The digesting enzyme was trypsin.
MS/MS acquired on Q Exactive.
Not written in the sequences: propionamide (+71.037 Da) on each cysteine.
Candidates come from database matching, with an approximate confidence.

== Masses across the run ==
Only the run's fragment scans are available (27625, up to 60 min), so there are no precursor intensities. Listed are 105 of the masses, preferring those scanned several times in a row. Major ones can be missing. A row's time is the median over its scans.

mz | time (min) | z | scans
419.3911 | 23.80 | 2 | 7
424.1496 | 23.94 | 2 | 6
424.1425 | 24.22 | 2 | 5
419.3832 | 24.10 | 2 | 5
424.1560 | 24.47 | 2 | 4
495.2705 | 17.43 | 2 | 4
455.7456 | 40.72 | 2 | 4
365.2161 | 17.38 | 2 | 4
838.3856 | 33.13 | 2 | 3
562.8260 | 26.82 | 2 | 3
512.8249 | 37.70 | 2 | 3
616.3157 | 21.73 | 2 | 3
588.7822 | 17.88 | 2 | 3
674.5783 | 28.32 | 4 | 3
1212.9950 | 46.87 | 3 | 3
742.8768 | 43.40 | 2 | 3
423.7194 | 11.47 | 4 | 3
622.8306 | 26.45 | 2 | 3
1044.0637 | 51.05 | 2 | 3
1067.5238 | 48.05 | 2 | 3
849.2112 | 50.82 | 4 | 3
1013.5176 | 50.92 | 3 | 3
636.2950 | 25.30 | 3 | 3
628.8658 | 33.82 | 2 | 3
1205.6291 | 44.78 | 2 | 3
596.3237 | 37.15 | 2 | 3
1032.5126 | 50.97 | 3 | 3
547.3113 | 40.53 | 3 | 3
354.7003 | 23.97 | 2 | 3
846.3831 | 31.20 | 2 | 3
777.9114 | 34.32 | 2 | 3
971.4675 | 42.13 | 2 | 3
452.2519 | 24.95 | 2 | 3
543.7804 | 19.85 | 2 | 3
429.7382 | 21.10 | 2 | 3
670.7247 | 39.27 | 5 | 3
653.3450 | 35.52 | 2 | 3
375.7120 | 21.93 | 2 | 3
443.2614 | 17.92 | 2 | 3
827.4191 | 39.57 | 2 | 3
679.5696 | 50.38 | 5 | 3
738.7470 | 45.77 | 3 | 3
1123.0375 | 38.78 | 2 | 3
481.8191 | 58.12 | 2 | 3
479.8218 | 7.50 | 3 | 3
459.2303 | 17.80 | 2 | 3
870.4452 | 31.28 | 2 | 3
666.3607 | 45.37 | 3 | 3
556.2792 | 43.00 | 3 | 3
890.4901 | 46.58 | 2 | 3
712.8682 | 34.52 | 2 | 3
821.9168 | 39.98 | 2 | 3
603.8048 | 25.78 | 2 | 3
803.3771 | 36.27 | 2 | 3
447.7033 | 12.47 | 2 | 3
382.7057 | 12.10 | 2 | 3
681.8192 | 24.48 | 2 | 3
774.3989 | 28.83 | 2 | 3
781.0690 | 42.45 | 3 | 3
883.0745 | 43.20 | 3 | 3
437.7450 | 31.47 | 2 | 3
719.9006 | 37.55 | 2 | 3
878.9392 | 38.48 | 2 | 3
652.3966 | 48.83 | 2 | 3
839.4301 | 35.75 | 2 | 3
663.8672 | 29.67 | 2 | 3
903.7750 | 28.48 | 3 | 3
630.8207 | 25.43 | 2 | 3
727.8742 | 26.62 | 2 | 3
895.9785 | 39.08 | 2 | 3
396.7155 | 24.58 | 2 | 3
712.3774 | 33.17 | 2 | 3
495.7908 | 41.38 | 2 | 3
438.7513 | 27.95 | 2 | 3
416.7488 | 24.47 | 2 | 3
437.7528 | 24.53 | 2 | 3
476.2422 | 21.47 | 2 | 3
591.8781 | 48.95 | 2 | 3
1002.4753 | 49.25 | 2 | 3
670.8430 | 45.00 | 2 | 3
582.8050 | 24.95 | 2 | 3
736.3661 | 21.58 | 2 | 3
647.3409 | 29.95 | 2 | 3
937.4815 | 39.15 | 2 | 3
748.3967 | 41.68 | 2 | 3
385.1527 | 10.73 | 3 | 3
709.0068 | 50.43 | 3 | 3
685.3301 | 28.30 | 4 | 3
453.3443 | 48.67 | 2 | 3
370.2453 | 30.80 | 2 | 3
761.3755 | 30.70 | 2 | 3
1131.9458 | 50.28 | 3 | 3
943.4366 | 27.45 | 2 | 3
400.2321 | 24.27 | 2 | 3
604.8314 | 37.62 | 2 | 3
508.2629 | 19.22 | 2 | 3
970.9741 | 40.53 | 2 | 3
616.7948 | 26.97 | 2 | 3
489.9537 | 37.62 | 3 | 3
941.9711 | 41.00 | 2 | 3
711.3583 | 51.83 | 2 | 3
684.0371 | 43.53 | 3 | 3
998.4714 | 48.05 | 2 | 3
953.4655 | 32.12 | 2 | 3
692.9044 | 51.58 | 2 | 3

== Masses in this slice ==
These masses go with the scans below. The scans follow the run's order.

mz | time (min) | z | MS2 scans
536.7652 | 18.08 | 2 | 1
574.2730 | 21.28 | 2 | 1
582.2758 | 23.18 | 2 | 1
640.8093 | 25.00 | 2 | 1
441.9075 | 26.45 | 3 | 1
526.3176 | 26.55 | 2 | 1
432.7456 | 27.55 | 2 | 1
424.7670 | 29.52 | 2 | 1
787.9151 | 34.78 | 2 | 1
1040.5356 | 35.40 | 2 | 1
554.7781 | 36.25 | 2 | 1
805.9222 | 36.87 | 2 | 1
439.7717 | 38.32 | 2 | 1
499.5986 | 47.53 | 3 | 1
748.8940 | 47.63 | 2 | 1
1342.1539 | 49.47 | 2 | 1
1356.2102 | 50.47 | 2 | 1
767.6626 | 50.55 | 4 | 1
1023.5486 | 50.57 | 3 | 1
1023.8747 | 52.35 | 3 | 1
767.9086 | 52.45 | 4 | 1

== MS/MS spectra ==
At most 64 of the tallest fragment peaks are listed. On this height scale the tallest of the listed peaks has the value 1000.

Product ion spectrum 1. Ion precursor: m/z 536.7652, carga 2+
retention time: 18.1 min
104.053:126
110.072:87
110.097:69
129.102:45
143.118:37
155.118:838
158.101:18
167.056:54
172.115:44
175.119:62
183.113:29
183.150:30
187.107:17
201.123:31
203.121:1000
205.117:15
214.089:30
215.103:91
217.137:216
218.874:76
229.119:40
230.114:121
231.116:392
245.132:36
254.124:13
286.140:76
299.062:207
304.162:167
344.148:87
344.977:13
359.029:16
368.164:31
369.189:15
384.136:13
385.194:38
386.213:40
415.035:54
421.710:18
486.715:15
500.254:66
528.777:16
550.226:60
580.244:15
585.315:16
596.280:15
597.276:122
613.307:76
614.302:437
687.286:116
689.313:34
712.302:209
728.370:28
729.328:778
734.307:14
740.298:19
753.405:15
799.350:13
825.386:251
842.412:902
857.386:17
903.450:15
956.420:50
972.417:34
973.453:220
Matched peaks: [(104.053, "imm(M)"), (201.123, "int. ID-CO"), (203.121, "a2"), (217.137, "int. MI-CO"), (229.119, "int. ID"), (230.114, "y2"), (231.116, "b2"), (245.132, "int. MI"), (369.189, "y3-NH3"), (385.194, "int. NNR"), (386.213, "y3"), (421.710, "y7 2+"), (500.254, "y4"), (597.276, "y5-NH3"), (614.302, "y5"), (712.302, "y6-NH3"), (729.328, "y6"), (825.386, "y7-NH3"), (842.412, "y7"), (956.420, "y8-NH3"), (973.453, "y8")]
Candidate peptides:
- VMIDNNRPN | 99%

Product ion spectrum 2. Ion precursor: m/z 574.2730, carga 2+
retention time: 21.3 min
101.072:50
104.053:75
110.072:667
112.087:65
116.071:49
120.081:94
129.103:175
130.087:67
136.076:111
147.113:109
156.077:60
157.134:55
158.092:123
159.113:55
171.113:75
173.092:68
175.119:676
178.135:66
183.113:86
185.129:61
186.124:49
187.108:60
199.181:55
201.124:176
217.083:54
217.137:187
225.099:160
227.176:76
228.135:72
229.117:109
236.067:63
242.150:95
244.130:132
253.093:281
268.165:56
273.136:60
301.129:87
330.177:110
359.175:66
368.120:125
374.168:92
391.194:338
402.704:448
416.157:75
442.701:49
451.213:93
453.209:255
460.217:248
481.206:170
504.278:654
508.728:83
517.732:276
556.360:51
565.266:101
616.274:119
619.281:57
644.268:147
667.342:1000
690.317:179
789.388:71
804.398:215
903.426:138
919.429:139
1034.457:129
Matched peaks: [(110.072, "imm(H)"), (112.087, "imm(R-NH3)"), (136.076, "imm(Y)"), (158.092, "y1-NH3"), (175.119, "y1"), (201.124, "a2"), (217.083, "int. SE"), (225.099, "int. DH-CO"), (229.117, "b2"), (244.130, "y4-NH3 2+"), (253.093, "int. DH"), (273.136, "int. HY-CO"), (301.129, "int. HY"), (368.120, "int. DDH"), (374.168, "y3-NH3"), (391.194, "y3"), (402.704, "y6 2+"), (416.157, "int. DHY"), (451.213, "y7-H2O 2+"), (453.209, "a4"), (460.217, "y7 2+"), (481.206, "b4"), (504.278, "y4"), (508.728, "y8-H2O 2+"), (517.732, "y8 2+"), (565.266, "precursor-H2O 2+"), (616.274, "a5"), (644.268, "b5"), (667.342, "y5"), (804.398, "y6"), (919.429, "y7"), (1034.457, "y8")]
Candidate peptides:
- LDDHYISER | 99%

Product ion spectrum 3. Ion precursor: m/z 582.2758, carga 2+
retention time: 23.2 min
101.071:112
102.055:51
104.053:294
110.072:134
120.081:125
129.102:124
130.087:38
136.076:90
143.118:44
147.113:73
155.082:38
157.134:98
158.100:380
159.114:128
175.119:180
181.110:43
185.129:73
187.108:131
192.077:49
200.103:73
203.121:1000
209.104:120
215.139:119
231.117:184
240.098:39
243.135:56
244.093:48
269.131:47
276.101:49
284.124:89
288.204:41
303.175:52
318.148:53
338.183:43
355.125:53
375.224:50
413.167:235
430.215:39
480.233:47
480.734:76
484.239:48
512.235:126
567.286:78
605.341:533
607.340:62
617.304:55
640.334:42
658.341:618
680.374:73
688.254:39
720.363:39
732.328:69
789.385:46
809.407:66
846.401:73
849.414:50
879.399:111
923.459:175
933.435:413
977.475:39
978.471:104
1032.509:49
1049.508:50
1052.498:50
Matched peaks: [(102.055, "imm(E)"), (104.053, "imm(M)"), (129.102, "y1-H2O"), (130.087, "y1-NH3"), (147.113, "y1"), (203.121, "a2"), (231.117, "b2"), (276.101, "int. SGM"), (284.124, "int. PGE"), (318.148, "b3"), (375.224, "y3"), (413.167, "int. PGEE"), (512.235, "int. PGEEV"), (640.334, "y6-H2O"), (658.341, "y6"), (789.385, "y7"), (846.401, "y8"), (933.435, "y9"), (1032.509, "y10")]
Candidate peptides:
- MVSGMPGEEVK | 99%

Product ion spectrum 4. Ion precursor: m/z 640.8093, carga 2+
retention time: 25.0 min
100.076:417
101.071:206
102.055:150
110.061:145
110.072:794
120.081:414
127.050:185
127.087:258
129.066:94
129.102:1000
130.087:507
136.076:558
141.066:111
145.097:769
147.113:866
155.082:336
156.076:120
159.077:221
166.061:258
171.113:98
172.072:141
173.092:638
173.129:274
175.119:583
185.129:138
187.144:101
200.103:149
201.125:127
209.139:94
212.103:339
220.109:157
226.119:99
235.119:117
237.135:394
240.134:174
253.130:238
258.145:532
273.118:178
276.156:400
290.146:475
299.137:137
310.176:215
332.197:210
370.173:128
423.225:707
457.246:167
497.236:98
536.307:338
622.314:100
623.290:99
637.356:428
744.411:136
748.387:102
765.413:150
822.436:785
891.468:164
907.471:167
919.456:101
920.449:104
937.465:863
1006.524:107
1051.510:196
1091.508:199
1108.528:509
Matched peaks: [(101.071, "imm(Q)"), (102.055, "imm(E)"), (120.081, "imm(F)"), (129.102, "y1-H2O"), (130.087, "y1-NH3"), (141.066, "int. TG-H2O"), (145.097, "a2"), (147.113, "y1"), (155.082, "b2-H2O"), (159.077, "int. TG"), (172.072, "int. GN"), (173.092, "b2"), (212.103, "b3-H2O"), (258.145, "y2-H2O"), (273.118, "int. TGN"), (276.156, "y2"), (423.225, "y3"), (536.307, "y4"), (637.356, "y5"), (748.387, "y6-NH3"), (765.413, "y6"), (822.436, "y7"), (919.456, "y8-H2O"), (937.465, "y8"), (1051.510, "y9"), (1091.508, "y10-NH3"), (1108.528, "y10")]
Candidate peptides:
- ATGNN[Deamidated]GQTLFEK | 98%

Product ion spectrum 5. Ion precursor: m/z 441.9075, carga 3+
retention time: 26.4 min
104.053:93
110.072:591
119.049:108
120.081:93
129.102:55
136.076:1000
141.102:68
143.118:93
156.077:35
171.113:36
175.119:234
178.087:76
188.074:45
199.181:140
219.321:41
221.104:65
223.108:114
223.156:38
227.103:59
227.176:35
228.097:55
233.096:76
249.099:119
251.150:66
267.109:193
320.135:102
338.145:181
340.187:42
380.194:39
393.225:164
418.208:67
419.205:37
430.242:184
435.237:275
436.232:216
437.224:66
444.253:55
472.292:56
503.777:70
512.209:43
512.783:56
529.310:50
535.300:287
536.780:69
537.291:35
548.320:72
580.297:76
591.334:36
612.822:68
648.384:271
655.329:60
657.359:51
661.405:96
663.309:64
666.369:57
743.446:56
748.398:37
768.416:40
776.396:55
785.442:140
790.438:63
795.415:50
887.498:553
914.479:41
Matched peaks: [(110.072, "imm(H)"), (136.076, "imm(Y)"), (143.118, "a2"), (171.113, "b2"), (175.119, "y1"), (199.181, "int. IL-CO"), (227.103, "int. PE"), (227.176, "int. IL"), (249.099, "int. EH-H2O"), (267.109, "int. EH"), (320.135, "int. AEH-H2O"), (338.145, "int. AEH"), (340.187, "int. PEI"), (418.208, "y3-NH3"), (419.205, "b4-H2O"), (435.237, "y3"), (436.232, "precursor-NH3 3+"), (444.253, "y7 2+"), (503.777, "y8-H2O 2+"), (512.783, "y8 2+"), (548.320, "y4"), (612.822, "y10 2+"), (661.405, "y5"), (663.309, "b6"), (748.398, "a7"), (776.396, "b7"), (887.498, "y7")]
Candidate peptides:
- VAEHPEILPYR | 99%

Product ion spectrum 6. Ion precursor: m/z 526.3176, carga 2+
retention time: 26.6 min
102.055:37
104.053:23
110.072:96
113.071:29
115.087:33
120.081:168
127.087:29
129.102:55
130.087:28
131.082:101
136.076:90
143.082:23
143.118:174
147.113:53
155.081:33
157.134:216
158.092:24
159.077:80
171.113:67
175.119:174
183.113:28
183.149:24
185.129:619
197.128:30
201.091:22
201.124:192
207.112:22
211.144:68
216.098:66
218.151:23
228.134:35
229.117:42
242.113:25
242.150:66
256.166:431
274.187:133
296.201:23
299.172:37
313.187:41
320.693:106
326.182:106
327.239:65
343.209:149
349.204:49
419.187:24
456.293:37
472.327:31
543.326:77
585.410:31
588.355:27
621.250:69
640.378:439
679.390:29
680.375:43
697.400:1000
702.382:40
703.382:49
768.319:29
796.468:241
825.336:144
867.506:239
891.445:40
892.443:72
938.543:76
Matched peaks: [(115.087, "int. AA-CO"), (127.087, "int. GP-CO"), (143.082, "int. AA"), (143.118, "int. AV-CO"), (155.081, "int. GP"), (157.134, "a2"), (158.092, "y1-NH3"), (171.113, "int. AV"), (175.119, "y1"), (183.113, "int. SL-H2O"), (183.149, "int. LP-CO"), (185.129, "b2"), (201.124, "int. SL"), (211.144, "int. LP"), (228.134, "int. AVG"), (242.113, "int. GPS"), (242.150, "int. AAV"), (256.166, "b3"), (299.172, "int. AAVG"), (320.693, "y6 2+"), (326.182, "y3-NH3"), (343.209, "y3"), (349.204, "y7 2+"), (456.293, "y4"), (543.326, "y5"), (640.378, "y6"), (679.390, "y7-H2O"), (680.375, "y7-NH3"), (697.400, "y7"), (796.468, "y8"), (867.506, "y9"), (938.543, "y10")]
Candidate peptides:
- LAAVGPSLPAR | 99%

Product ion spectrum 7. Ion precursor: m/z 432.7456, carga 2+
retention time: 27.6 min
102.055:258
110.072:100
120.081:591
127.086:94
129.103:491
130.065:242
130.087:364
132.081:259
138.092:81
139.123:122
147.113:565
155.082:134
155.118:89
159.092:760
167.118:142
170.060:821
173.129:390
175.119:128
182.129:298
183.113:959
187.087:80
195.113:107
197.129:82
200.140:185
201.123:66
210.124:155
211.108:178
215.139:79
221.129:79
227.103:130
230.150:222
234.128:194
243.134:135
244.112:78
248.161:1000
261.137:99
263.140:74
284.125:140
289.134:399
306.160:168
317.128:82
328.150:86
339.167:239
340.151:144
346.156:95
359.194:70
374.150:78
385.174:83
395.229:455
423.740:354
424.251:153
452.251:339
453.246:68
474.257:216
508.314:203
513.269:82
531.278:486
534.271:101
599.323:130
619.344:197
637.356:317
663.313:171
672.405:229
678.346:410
Matched peaks: [(102.055, "imm(E)"), (120.081, "imm(F)"), (129.103, "y1-H2O"), (130.087, "y1-NH3"), (147.113, "y1"), (200.140, "a2"), (210.124, "b2-H2O"), (211.108, "b2-NH3"), (230.150, "y2-H2O"), (248.161, "y2"), (339.167, "b3-H2O"), (340.151, "b3-NH3"), (395.229, "y3"), (423.740, "precursor-H2O 2+"), (452.251, "b4-H2O"), (508.314, "y4"), (599.323, "b5-H2O"), (619.344, "y5-H2O"), (637.356, "y5")]
Candidate peptides:
- QVELFTK | 99%

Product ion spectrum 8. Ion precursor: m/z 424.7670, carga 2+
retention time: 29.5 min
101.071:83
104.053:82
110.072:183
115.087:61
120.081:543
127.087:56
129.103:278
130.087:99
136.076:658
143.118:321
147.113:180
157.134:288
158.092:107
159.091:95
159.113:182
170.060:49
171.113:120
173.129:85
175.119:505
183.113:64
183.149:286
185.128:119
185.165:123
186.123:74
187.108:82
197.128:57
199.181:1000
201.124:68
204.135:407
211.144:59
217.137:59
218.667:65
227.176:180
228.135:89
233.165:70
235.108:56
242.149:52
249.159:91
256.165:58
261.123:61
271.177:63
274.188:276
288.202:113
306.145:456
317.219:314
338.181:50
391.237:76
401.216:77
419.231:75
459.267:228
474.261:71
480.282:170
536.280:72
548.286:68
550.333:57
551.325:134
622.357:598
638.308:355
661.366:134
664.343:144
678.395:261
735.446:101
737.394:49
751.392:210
Matched peaks: [(129.103, "y1-H2O"), (130.087, "y1-NH3"), (136.076, "imm(Y)"), (147.113, "y1"), (186.123, "y2-H2O"), (187.108, "y2-NH3"), (199.181, "a2"), (204.135, "y2"), (227.176, "b2"), (256.165, "int. IAA"), (306.145, "int. AAY"), (317.219, "y3"), (419.231, "int. IAAY"), (480.282, "y4"), (551.325, "y5"), (622.357, "y6"), (735.446, "y7")]
Candidate peptides:
- LIAAYLGK | 99%

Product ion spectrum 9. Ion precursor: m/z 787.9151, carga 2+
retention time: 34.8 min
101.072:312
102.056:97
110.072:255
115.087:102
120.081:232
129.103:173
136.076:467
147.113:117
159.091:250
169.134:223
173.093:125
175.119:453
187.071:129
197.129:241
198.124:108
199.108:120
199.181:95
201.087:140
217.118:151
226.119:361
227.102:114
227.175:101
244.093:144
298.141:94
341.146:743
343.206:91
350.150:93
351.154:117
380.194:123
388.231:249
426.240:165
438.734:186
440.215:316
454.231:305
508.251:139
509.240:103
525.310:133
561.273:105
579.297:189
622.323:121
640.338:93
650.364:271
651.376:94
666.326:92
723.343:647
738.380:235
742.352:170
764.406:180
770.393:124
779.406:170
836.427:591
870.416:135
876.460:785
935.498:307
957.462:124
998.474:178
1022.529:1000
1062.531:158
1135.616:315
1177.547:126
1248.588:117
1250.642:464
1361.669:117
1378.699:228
Matched peaks: [(101.072, "imm(Q)"), (136.076, "imm(Y)"), (169.134, "a2"), (175.119, "y1"), (197.129, "b2"), (198.124, "int. PQ-CO"), (226.119, "int. PQ"), (244.093, "int. QD"), (341.146, "int. PQD"), (388.231, "y3"), (440.215, "b4"), (454.231, "int. PQDI"), (622.323, "b6-H2O"), (640.338, "b6"), (666.326, "y5"), (723.343, "y6"), (738.380, "y13 2+"), (779.406, "precursor-NH3 2+"), (836.427, "y7"), (935.498, "y8"), (1022.529, "y9"), (1135.616, "y10"), (1250.642, "y11"), (1361.669, "y12-NH3"), (1378.699, "y12")]
Candidate peptides:
- VPQDISVIGYDNVR | 99%

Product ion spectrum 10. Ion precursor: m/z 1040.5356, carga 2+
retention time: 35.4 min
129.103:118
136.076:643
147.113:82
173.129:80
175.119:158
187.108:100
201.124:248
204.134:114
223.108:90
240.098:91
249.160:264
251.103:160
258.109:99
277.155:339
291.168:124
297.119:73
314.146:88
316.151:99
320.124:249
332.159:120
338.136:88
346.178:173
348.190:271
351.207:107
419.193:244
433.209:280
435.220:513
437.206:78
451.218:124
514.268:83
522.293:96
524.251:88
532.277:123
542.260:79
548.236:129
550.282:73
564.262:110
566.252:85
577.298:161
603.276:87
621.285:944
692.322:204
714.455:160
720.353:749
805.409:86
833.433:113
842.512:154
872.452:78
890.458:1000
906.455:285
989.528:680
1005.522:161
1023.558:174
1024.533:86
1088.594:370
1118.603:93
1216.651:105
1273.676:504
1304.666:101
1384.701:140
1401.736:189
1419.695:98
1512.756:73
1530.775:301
Matched peaks: [(129.103, "y1-H2O"), (136.076, "imm(Y)"), (147.113, "y1"), (173.129, "a2"), (187.108, "y2-NH3"), (201.124, "b2"), (204.134, "y2"), (223.108, "int. SY-CO"), (240.098, "int. EQ-H2O"), (251.103, "int. SY"), (258.109, "int. EQ"), (291.168, "y3"), (314.146, "int. QGQ"), (316.151, "int. SVE"), (320.124, "int. SYS-H2O"), (338.136, "int. SYS"), (346.178, "b3-H2O"), (348.190, "y4"), (433.209, "b4-H2O"), (435.220, "y5"), (437.206, "int. SYSV"), (451.218, "b4"), (522.293, "a5"), (532.277, "b5-H2O"), (550.282, "b5"), (564.262, "y6"), (603.276, "y7-H2O"), (621.285, "y7"), (720.353, "y8"), (833.433, "y9"), (872.452, "y10-H2O"), (890.458, "y10"), (989.528, "y11"), (1088.594, "y12"), (1216.651, "y13"), (1273.676, "y14"), (1384.701, "y15-NH3"), (1401.736, "y15"), (1512.756, "y16-H2O"), (1530.775, "y16")]
Candidate peptides:
- ISYSVEQGQVVGIVGESGSGK | 99%

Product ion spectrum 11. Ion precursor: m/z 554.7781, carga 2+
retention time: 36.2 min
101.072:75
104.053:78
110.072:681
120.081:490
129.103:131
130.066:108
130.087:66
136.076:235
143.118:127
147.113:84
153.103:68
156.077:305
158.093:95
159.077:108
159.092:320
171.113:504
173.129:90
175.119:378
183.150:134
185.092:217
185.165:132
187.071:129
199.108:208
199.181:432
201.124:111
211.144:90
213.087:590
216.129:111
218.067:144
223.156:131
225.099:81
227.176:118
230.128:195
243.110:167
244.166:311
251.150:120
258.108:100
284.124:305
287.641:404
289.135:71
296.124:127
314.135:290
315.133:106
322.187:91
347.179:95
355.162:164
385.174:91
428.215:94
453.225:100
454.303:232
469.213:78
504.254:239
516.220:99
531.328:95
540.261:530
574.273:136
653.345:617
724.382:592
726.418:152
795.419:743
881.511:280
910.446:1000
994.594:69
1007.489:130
Matched peaks: [(104.053, "imm(M)"), (120.081, "imm(F)"), (158.093, "y1-NH3"), (159.077, "int. DA-CO"), (171.113, "a2"), (173.129, "int. LS-CO"), (175.119, "y1"), (185.092, "int. PD-CO"), (187.071, "int. DA"), (199.108, "b2"), (201.124, "int. LS"), (213.087, "int. PD"), (258.108, "int. DAA"), (284.124, "int. PDA"), (289.135, "y2-NH3"), (296.124, "b3-H2O"), (314.135, "b3"), (355.162, "int. PDAA"), (385.174, "b4"), (453.225, "y3"), (504.254, "y9 2+"), (540.261, "y4"), (653.345, "y5"), (724.382, "y6"), (795.419, "y7"), (910.446, "y8")]
Candidate peptides:
- TPDAALSFMR | 99%

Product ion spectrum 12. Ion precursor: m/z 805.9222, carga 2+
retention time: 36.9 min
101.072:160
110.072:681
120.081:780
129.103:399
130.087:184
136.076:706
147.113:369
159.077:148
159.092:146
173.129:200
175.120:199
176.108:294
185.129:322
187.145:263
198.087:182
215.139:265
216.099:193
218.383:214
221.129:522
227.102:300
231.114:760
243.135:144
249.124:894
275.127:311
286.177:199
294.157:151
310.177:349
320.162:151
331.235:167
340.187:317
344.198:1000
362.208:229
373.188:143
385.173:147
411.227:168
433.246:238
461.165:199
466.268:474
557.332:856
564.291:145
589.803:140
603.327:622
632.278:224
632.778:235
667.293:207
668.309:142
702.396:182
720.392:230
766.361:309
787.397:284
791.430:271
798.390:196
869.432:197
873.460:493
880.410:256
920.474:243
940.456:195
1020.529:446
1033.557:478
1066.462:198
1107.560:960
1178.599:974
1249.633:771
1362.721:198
Matched peaks: [(110.072, "imm(H)"), (120.081, "imm(F)"), (129.103, "y1-H2O"), (130.087, "y1-NH3"), (136.076, "imm(Y)"), (147.113, "y1"), (159.077, "int. AS"), (185.129, "int. IA"), (187.145, "int. TI-CO"), (215.139, "int. TI"), (221.129, "a2"), (231.114, "b2-H2O"), (249.124, "b2"), (286.177, "int. TIA"), (294.157, "int. VHG"), (310.177, "y2"), (320.162, "int. GVY"), (344.198, "b3-H2O"), (362.208, "b3"), (433.246, "b4"), (466.268, "y4"), (564.291, "b11-H2O 2+"), (589.803, "y11 2+"), (603.327, "y5"), (702.396, "y6"), (873.460, "y8"), (1020.529, "y9"), (1107.560, "y10"), (1178.599, "y11"), (1249.633, "y12"), (1362.721, "y13")]
Candidate peptides:
- FTIAASFGNVHGVYK | 99%

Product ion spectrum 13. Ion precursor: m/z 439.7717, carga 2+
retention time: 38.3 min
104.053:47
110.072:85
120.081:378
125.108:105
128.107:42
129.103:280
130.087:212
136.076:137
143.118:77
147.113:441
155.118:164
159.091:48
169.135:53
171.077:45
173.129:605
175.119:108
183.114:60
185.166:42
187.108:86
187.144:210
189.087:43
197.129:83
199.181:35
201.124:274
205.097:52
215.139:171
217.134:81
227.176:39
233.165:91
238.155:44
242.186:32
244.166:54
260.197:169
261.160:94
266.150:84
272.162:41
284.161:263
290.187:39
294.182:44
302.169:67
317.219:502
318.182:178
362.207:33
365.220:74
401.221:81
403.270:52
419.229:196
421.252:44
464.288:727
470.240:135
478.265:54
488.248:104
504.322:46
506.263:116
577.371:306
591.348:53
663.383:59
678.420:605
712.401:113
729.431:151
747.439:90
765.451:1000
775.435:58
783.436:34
Matched peaks: [(120.081, "imm(F)"), (129.103, "y1-H2O"), (130.087, "y1-NH3"), (147.113, "y1"), (171.077, "int. ST-H2O"), (173.129, "a2"), (183.114, "b2-H2O"), (187.144, "int. TL-CO"), (189.087, "int. ST"), (197.129, "int. TL-H2O"), (201.124, "b2"), (205.097, "int. FG"), (215.139, "int. TL"), (233.165, "int. LF-CO"), (242.186, "y2-H2O"), (260.197, "y2"), (261.160, "int. LF"), (284.161, "b3-H2O"), (302.169, "b3"), (317.219, "y3"), (318.182, "int. LFG"), (362.207, "int. TLF"), (419.229, "int. TLFG"), (464.288, "y4"), (577.371, "y5"), (678.420, "y6"), (747.439, "y7-H2O"), (765.451, "y7")]
Candidate peptides:
- LSTLFGIK | 99%

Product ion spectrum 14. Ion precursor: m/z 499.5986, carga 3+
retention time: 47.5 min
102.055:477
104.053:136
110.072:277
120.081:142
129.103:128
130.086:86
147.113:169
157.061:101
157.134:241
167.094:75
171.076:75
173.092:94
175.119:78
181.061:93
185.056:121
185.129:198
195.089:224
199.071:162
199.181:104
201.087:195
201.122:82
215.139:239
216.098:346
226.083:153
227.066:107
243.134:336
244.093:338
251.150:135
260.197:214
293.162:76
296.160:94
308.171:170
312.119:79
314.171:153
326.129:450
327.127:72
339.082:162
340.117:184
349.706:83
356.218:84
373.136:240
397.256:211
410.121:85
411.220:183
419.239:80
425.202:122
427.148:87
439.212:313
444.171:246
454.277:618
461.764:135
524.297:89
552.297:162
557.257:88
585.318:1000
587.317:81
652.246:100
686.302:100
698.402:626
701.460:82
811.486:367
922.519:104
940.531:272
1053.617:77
Matched peaks: [(102.055, "imm(E)"), (104.053, "imm(M)"), (110.072, "imm(H)"), (129.103, "y1-H2O"), (130.086, "y1-NH3"), (147.113, "y1"), (157.134, "int. AL-CO"), (167.094, "int. GH-CO"), (173.092, "int. EA-CO"), (185.129, "int. AL"), (195.089, "int. GH"), (201.087, "int. EA"), (215.139, "int. LE-CO"), (216.098, "a2"), (226.083, "b2-H2O"), (227.066, "b2-NH3"), (243.134, "int. LE"), (244.093, "b2"), (251.150, "int. HL"), (260.197, "y2"), (293.162, "y5 2+"), (296.160, "int. EAL-H2O"), (308.171, "int. GHL"), (314.171, "int. EAL"), (326.129, "int. MGH"), (349.706, "y6 2+"), (356.218, "int. LEL"), (373.136, "b3"), (397.256, "y3"), (427.148, "b4-NH3"), (439.212, "int. LMGH"), (444.171, "b4"), (454.277, "y4"), (461.764, "y8-H2O 2+"), (557.257, "b5"), (585.318, "y5"), (686.302, "b6"), (698.402, "y6"), (811.486, "y7"), (922.519, "y8-H2O"), (940.531, "y8"), (1053.617, "y9")]
Candidate peptides:
- NEEALELLMGHLK | 99%

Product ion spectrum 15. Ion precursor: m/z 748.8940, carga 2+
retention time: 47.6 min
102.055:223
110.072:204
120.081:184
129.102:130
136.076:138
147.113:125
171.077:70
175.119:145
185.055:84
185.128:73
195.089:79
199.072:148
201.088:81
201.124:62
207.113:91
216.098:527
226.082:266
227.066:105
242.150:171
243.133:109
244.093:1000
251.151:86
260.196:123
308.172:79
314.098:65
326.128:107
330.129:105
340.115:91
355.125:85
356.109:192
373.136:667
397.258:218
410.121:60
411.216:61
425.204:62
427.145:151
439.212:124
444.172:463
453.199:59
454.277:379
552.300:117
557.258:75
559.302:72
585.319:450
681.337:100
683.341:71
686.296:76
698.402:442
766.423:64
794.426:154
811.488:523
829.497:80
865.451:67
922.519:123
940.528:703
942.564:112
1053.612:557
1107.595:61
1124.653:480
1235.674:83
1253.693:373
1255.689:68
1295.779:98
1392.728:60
Same neutral mass as scan 14, at another charge and at about the same time. The peaks in common include that scan's y2, y3, y4, y5, y6, y7, y8 and y9.
Matched peaks: [(102.055, "imm(E)"), (110.072, "imm(H)"), (129.102, "y1-H2O"), (147.113, "y1"), (185.128, "int. AL"), (195.089, "int. GH"), (201.088, "int. EA"), (216.098, "a2"), (226.082, "b2-H2O"), (227.066, "b2-NH3"), (243.133, "int. LE"), (244.093, "b2"), (251.151, "int. HL"), (260.196, "y2"), (308.172, "int. GHL"), (326.128, "int. MGH"), (330.129, "int. EEA"), (355.125, "b3-H2O"), (356.109, "b3-NH3"), (373.136, "b3"), (397.258, "y3"), (427.145, "b4-NH3"), (439.212, "int. LMGH"), (444.172, "b4"), (454.277, "y4"), (557.258, "b5"), (585.319, "y5"), (686.296, "b6"), (698.402, "y6"), (811.488, "y7"), (922.519, "y8-H2O"), (940.528, "y8"), (1053.612, "y9"), (1124.653, "y10"), (1235.674, "y11-H2O"), (1253.693, "y11")]
Candidate peptides:
- NEEALELLMGHLK | 99%

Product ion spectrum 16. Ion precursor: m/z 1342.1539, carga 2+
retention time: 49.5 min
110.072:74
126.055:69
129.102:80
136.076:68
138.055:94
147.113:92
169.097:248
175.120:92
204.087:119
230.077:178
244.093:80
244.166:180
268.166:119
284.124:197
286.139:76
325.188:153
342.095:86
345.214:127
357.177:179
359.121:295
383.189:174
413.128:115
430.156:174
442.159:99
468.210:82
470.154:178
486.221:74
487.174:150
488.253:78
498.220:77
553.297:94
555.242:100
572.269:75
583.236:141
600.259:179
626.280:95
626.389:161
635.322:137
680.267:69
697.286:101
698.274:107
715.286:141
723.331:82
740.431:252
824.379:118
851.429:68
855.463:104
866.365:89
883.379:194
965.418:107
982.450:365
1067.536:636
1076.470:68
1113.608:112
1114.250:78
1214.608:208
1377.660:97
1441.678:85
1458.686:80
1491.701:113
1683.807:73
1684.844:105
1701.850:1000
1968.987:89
Matched peaks: [(129.102, "y1-H2O"), (136.076, "imm(Y)"), (147.113, "y1"), (169.097, "int. PA"), (230.077, "b2"), (244.093, "int. NE"), (244.166, "y2"), (268.166, "int. PAV"), (284.124, "int. DPA"), (286.139, "int. GLD"), (325.188, "int. PLN"), (342.095, "b3-NH3"), (345.214, "y3"), (357.177, "int. AGLD"), (359.121, "b3"), (413.128, "b4-NH3"), (430.156, "b4"), (442.159, "int. PDDN"), (470.154, "b5-NH3"), (487.174, "b5"), (488.253, "int. PLNY"), (572.269, "a6"), (583.236, "b6-NH3"), (600.259, "b6"), (626.389, "y6"), (635.322, "int. PLNYF"), (697.286, "b7-H2O"), (715.286, "b7"), (740.431, "y7"), (851.429, "y15 2+"), (855.463, "y8"), (883.379, "b9"), (965.418, "b10-NH3"), (982.450, "b10"), (1067.536, "y10"), (1214.608, "y11"), (1377.660, "y12"), (1491.701, "y13"), (1701.850, "y15")]
Candidate peptides:
- DNEAGLDPAVPLNYFPDDNPALTPK | 99%

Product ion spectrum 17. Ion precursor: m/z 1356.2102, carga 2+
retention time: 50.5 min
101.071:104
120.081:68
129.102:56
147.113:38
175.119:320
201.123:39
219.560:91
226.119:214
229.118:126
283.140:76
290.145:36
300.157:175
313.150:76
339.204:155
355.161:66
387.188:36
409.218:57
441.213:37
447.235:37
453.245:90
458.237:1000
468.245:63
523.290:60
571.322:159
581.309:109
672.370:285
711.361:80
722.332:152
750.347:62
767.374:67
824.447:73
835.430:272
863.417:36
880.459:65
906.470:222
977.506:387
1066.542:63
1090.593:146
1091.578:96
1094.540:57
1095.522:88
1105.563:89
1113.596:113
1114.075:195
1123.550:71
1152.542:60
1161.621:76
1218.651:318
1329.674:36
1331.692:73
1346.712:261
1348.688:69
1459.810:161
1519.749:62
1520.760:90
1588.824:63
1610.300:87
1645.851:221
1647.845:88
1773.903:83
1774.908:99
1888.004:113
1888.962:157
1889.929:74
Matched peaks: [(101.071, "imm(Q)"), (175.119, "y1"), (201.123, "a2"), (226.119, "int. PQ"), (229.118, "b2"), (290.145, "y2"), (300.157, "b3"), (313.150, "int. SPQ"), (339.204, "int. PQL"), (441.213, "y4-NH3"), (453.245, "int. PQLN"), (458.237, "y4"), (468.245, "b5-H2O"), (571.322, "y5"), (581.309, "int. PQLNQ"), (672.370, "y6"), (711.361, "b7"), (824.447, "b8"), (835.430, "y7"), (906.470, "y8"), (977.506, "y9"), (1066.542, "b10"), (1090.593, "y10"), (1105.563, "b11-H2O"), (1113.596, "y21 2+"), (1161.621, "y11"), (1218.651, "y12"), (1329.674, "y13-NH3"), (1346.712, "y13"), (1348.688, "b13-NH3"), (1459.810, "y14"), (1588.824, "y15"), (1645.851, "y16"), (1773.903, "y17"), (1774.908, "y17 13C")]
Candidate peptides:
- LDAVSPQLNQGEIQGAIAAYTLPADR | 99%

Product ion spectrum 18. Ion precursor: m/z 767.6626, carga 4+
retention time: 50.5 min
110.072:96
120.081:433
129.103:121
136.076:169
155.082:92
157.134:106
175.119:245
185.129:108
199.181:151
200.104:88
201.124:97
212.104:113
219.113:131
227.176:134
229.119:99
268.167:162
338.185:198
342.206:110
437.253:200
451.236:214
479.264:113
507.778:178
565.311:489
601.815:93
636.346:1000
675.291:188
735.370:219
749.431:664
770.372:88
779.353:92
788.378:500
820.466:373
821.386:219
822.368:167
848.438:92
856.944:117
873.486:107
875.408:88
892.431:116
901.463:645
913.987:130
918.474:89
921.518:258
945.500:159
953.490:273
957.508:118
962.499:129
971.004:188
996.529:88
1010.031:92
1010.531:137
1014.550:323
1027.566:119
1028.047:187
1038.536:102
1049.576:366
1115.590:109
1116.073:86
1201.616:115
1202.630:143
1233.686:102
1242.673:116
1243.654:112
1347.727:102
Matched peaks: [(110.072, "imm(H)"), (136.076, "imm(Y)"), (157.134, "int. AL-CO"), (175.119, "y1"), (185.129, "int. AL"), (199.181, "int. LL-CO"), (200.104, "int. AQ"), (201.124, "int. ID-CO"), (227.176, "int. LL"), (229.119, "int. ID"), (338.185, "y2"), (437.253, "y3"), (451.236, "b9 2+"), (507.778, "b10 2+"), (565.311, "y4"), (636.346, "y5"), (675.291, "b7"), (749.431, "y6"), (770.372, "b8-H2O"), (788.378, "b8"), (820.466, "y7"), (848.438, "y17-NH3 2+"), (856.944, "y17 2+"), (901.463, "b9"), (921.518, "y8"), (953.490, "b19 2+"), (962.499, "y19-NH3 2+"), (971.004, "y19 2+"), (996.529, "b10-H2O"), (1010.031, "b20 2+"), (1010.531, "b20 2+ 13C"), (1014.550, "b10"), (1038.536, "b21 2+"), (1049.576, "y10"), (1115.590, "b23-H2O 2+"), (1116.073, "b23-NH3 2+"), (1233.686, "y12"), (1242.673, "b12"), (1243.654, "b26-NH3 2+"), (1347.727, "y13")]
Candidate peptides:
- TDKGDSALLLIDLGNGHNALGATALAQVYR | 99%

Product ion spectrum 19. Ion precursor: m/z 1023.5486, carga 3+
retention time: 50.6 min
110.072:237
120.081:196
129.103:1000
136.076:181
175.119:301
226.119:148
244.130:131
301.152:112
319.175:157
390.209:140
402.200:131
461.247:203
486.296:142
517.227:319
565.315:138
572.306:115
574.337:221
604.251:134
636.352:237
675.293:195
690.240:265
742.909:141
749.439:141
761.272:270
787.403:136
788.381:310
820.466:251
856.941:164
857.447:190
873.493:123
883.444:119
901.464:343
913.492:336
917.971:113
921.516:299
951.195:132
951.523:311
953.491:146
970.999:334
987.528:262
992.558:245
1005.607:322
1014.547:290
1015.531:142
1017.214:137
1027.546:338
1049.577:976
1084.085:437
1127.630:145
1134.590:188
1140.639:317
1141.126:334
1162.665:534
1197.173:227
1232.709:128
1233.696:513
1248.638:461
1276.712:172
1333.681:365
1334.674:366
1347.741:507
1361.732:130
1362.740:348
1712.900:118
Matched peaks: [(110.072, "imm(H)"), (136.076, "imm(Y)"), (175.119, "y1"), (244.130, "int. DK"), (301.152, "int. DKG"), (402.200, "b4"), (517.227, "b5"), (565.315, "y4"), (604.251, "b6"), (636.352, "y5"), (675.293, "b7"), (742.909, "y14 2+"), (749.439, "y6"), (788.381, "b8"), (820.466, "y7"), (856.941, "y17 2+"), (857.447, "y17 2+ 13C"), (883.444, "b9-H2O"), (901.464, "b9"), (913.492, "y18 2+"), (917.971, "b18 2+"), (921.516, "y8"), (951.195, "y28 3+"), (951.523, "y28 3+ 13C"), (953.491, "b19 2+"), (970.999, "y19 2+"), (992.558, "y9"), (1014.547, "b10"), (1017.214, "precursor-H2O 3+"), (1027.546, "y20 2+"), (1049.577, "y10"), (1084.085, "y21 2+"), (1127.630, "b11"), (1140.639, "y22 2+"), (1162.665, "y11"), (1197.173, "y23 2+"), (1232.709, "y24 2+"), (1233.696, "y12"), (1347.741, "y13"), (1712.900, "y17")]
Candidate peptides:
- TDKGDSALLLIDLGNGHNALGATALAQVYR as its M+1 isotope | 99%

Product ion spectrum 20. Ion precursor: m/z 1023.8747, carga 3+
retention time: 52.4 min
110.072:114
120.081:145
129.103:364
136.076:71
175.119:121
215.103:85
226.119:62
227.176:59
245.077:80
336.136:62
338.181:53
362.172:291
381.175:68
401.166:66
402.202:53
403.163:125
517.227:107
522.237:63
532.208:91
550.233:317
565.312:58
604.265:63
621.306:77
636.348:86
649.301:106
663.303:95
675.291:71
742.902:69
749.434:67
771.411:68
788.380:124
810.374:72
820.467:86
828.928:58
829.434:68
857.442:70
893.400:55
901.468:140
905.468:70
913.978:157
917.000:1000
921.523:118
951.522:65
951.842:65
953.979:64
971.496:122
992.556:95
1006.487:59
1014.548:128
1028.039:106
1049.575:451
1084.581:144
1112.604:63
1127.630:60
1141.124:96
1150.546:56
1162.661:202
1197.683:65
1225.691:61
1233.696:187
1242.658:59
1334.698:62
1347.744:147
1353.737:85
Matched peaks: [(110.072, "imm(H)"), (136.076, "imm(Y)"), (175.119, "y1"), (227.176, "int. LL"), (338.181, "y2"), (401.166, "int. DLGN[Deamidated]"), (402.202, "b4"), (517.227, "b5"), (565.312, "y4"), (604.265, "b6"), (636.348, "y5"), (675.291, "b7"), (742.902, "y14 2+"), (749.434, "y6"), (771.411, "y15 2+"), (788.380, "b8"), (820.467, "y7"), (828.928, "y16 2+"), (829.434, "y16 2+ 13C"), (857.442, "y17 2+"), (901.468, "b9"), (905.468, "y18-NH3 2+"), (913.978, "y18 2+"), (921.523, "y8"), (951.522, "y28 3+"), (953.979, "b19 2+"), (971.496, "y19 2+"), (992.556, "y9"), (1014.548, "b10"), (1028.039, "y20 2+"), (1049.575, "y10"), (1084.581, "y21 2+"), (1127.630, "b11"), (1141.124, "y22 2+"), (1162.661, "y11"), (1233.696, "y12"), (1242.658, "b12"), (1347.744, "y13"), (1353.737, "y27-H2O 2+")]
Candidate peptides:
- TDKGDSALLLIDLGN[Deamidated]GHNALGATALAQVYR as its M+1 isotope | 90%

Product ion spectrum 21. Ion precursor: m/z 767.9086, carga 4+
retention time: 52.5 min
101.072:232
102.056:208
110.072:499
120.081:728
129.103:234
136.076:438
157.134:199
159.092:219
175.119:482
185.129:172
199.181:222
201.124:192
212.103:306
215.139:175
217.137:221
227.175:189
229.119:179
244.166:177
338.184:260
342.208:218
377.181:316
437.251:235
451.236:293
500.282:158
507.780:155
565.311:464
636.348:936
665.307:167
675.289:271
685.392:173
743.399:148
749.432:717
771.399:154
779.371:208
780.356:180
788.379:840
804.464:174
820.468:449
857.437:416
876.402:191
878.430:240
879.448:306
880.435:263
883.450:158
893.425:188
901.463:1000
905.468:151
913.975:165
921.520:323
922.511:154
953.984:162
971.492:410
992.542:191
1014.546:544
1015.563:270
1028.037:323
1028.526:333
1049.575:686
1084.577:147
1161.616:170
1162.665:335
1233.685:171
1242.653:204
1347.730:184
Relative to scan 18, this peptide measures about 0.98 Da heavier. Shared peaks include that scan's y4, y5, y6, y7, y8, y10, y12 and y13. Moved by the same mass, divided by the ion's charge: scan 18's b19 2+ to 953.984, y17 2+ to 857.437, y19 2+ to 971.492.
Matched peaks: [(101.072, "imm(Q)"), (110.072, "imm(H)"), (136.076, "imm(Y)"), (157.134, "int. AL-CO"), (175.119, "y1"), (185.129, "int. AL"), (199.181, "int. LL-CO"), (201.124, "int. ID-CO"), (227.175, "int. LL"), (229.119, "int. ID"), (338.184, "y2"), (437.251, "y3"), (451.236, "b9 2+"), (507.780, "b10 2+"), (565.311, "y4"), (636.348, "y5"), (675.289, "b7"), (749.432, "y6"), (788.379, "b8"), (820.468, "y7"), (857.437, "y17 2+"), (883.450, "b9-H2O"), (901.463, "b9"), (905.468, "y18-NH3 2+"), (913.975, "y18 2+"), (921.520, "y8"), (953.984, "b19 2+"), (971.492, "y19 2+"), (992.542, "y9"), (1014.546, "b10"), (1028.037, "y20 2+"), (1049.575, "y10"), (1084.577, "y21 2+"), (1162.665, "y11"), (1233.685, "y12"), (1242.653, "b12"), (1347.730, "y13")]
Candidate peptides:
- TDKGDSALLLIDLGN[Deamidated]GHNALGATALAQVYR | 85%
- TDKGDSALLLIDLGNGHN[Deamidated]ALGATALAQVYR | 10%
The peaks do not settle the modification site.

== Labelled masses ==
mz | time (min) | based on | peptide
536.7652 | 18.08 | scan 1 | VMIDNNRPN
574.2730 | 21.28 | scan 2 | LDDHYISER
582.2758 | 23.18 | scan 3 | MVSGMPGEEVK
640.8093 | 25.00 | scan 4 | ATGNN[Deamidated]GQTLFEK
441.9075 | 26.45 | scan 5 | VAEHPEILPYR
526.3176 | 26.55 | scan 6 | LAAVGPSLPAR
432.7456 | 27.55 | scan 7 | QVELFTK
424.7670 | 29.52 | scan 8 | LIAAYLGK
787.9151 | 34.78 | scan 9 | VPQDISVIGYDNVR
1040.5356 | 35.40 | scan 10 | ISYSVEQGQVVGIVGESGSGK
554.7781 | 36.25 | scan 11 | TPDAALSFMR
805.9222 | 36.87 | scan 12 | FTIAASFGNVHGVYK
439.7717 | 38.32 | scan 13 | LSTLFGIK
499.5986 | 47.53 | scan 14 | NEEALELLMGHLK
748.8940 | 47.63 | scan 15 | NEEALELLMGHLK
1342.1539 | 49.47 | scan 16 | DNEAGLDPAVPLNYFPDDNPALTPK
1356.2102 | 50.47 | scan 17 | LDAVSPQLNQGEIQGAIAAYTLPADR
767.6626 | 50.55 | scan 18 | TDKGDSALLLIDLGNGHNALGATALAQVYR
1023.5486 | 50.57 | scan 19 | TDKGDSALLLIDLGNGHNALGATALAQVYR as its M+1 isotope
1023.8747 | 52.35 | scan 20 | TDKGDSALLLIDLGN[Deamidated]GHNALGATALAQVYR as its M+1 isotope
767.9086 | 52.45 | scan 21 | TDKGDSALLLIDLGN[Deamidated]GHNALGATALAQVYR (site uncertain)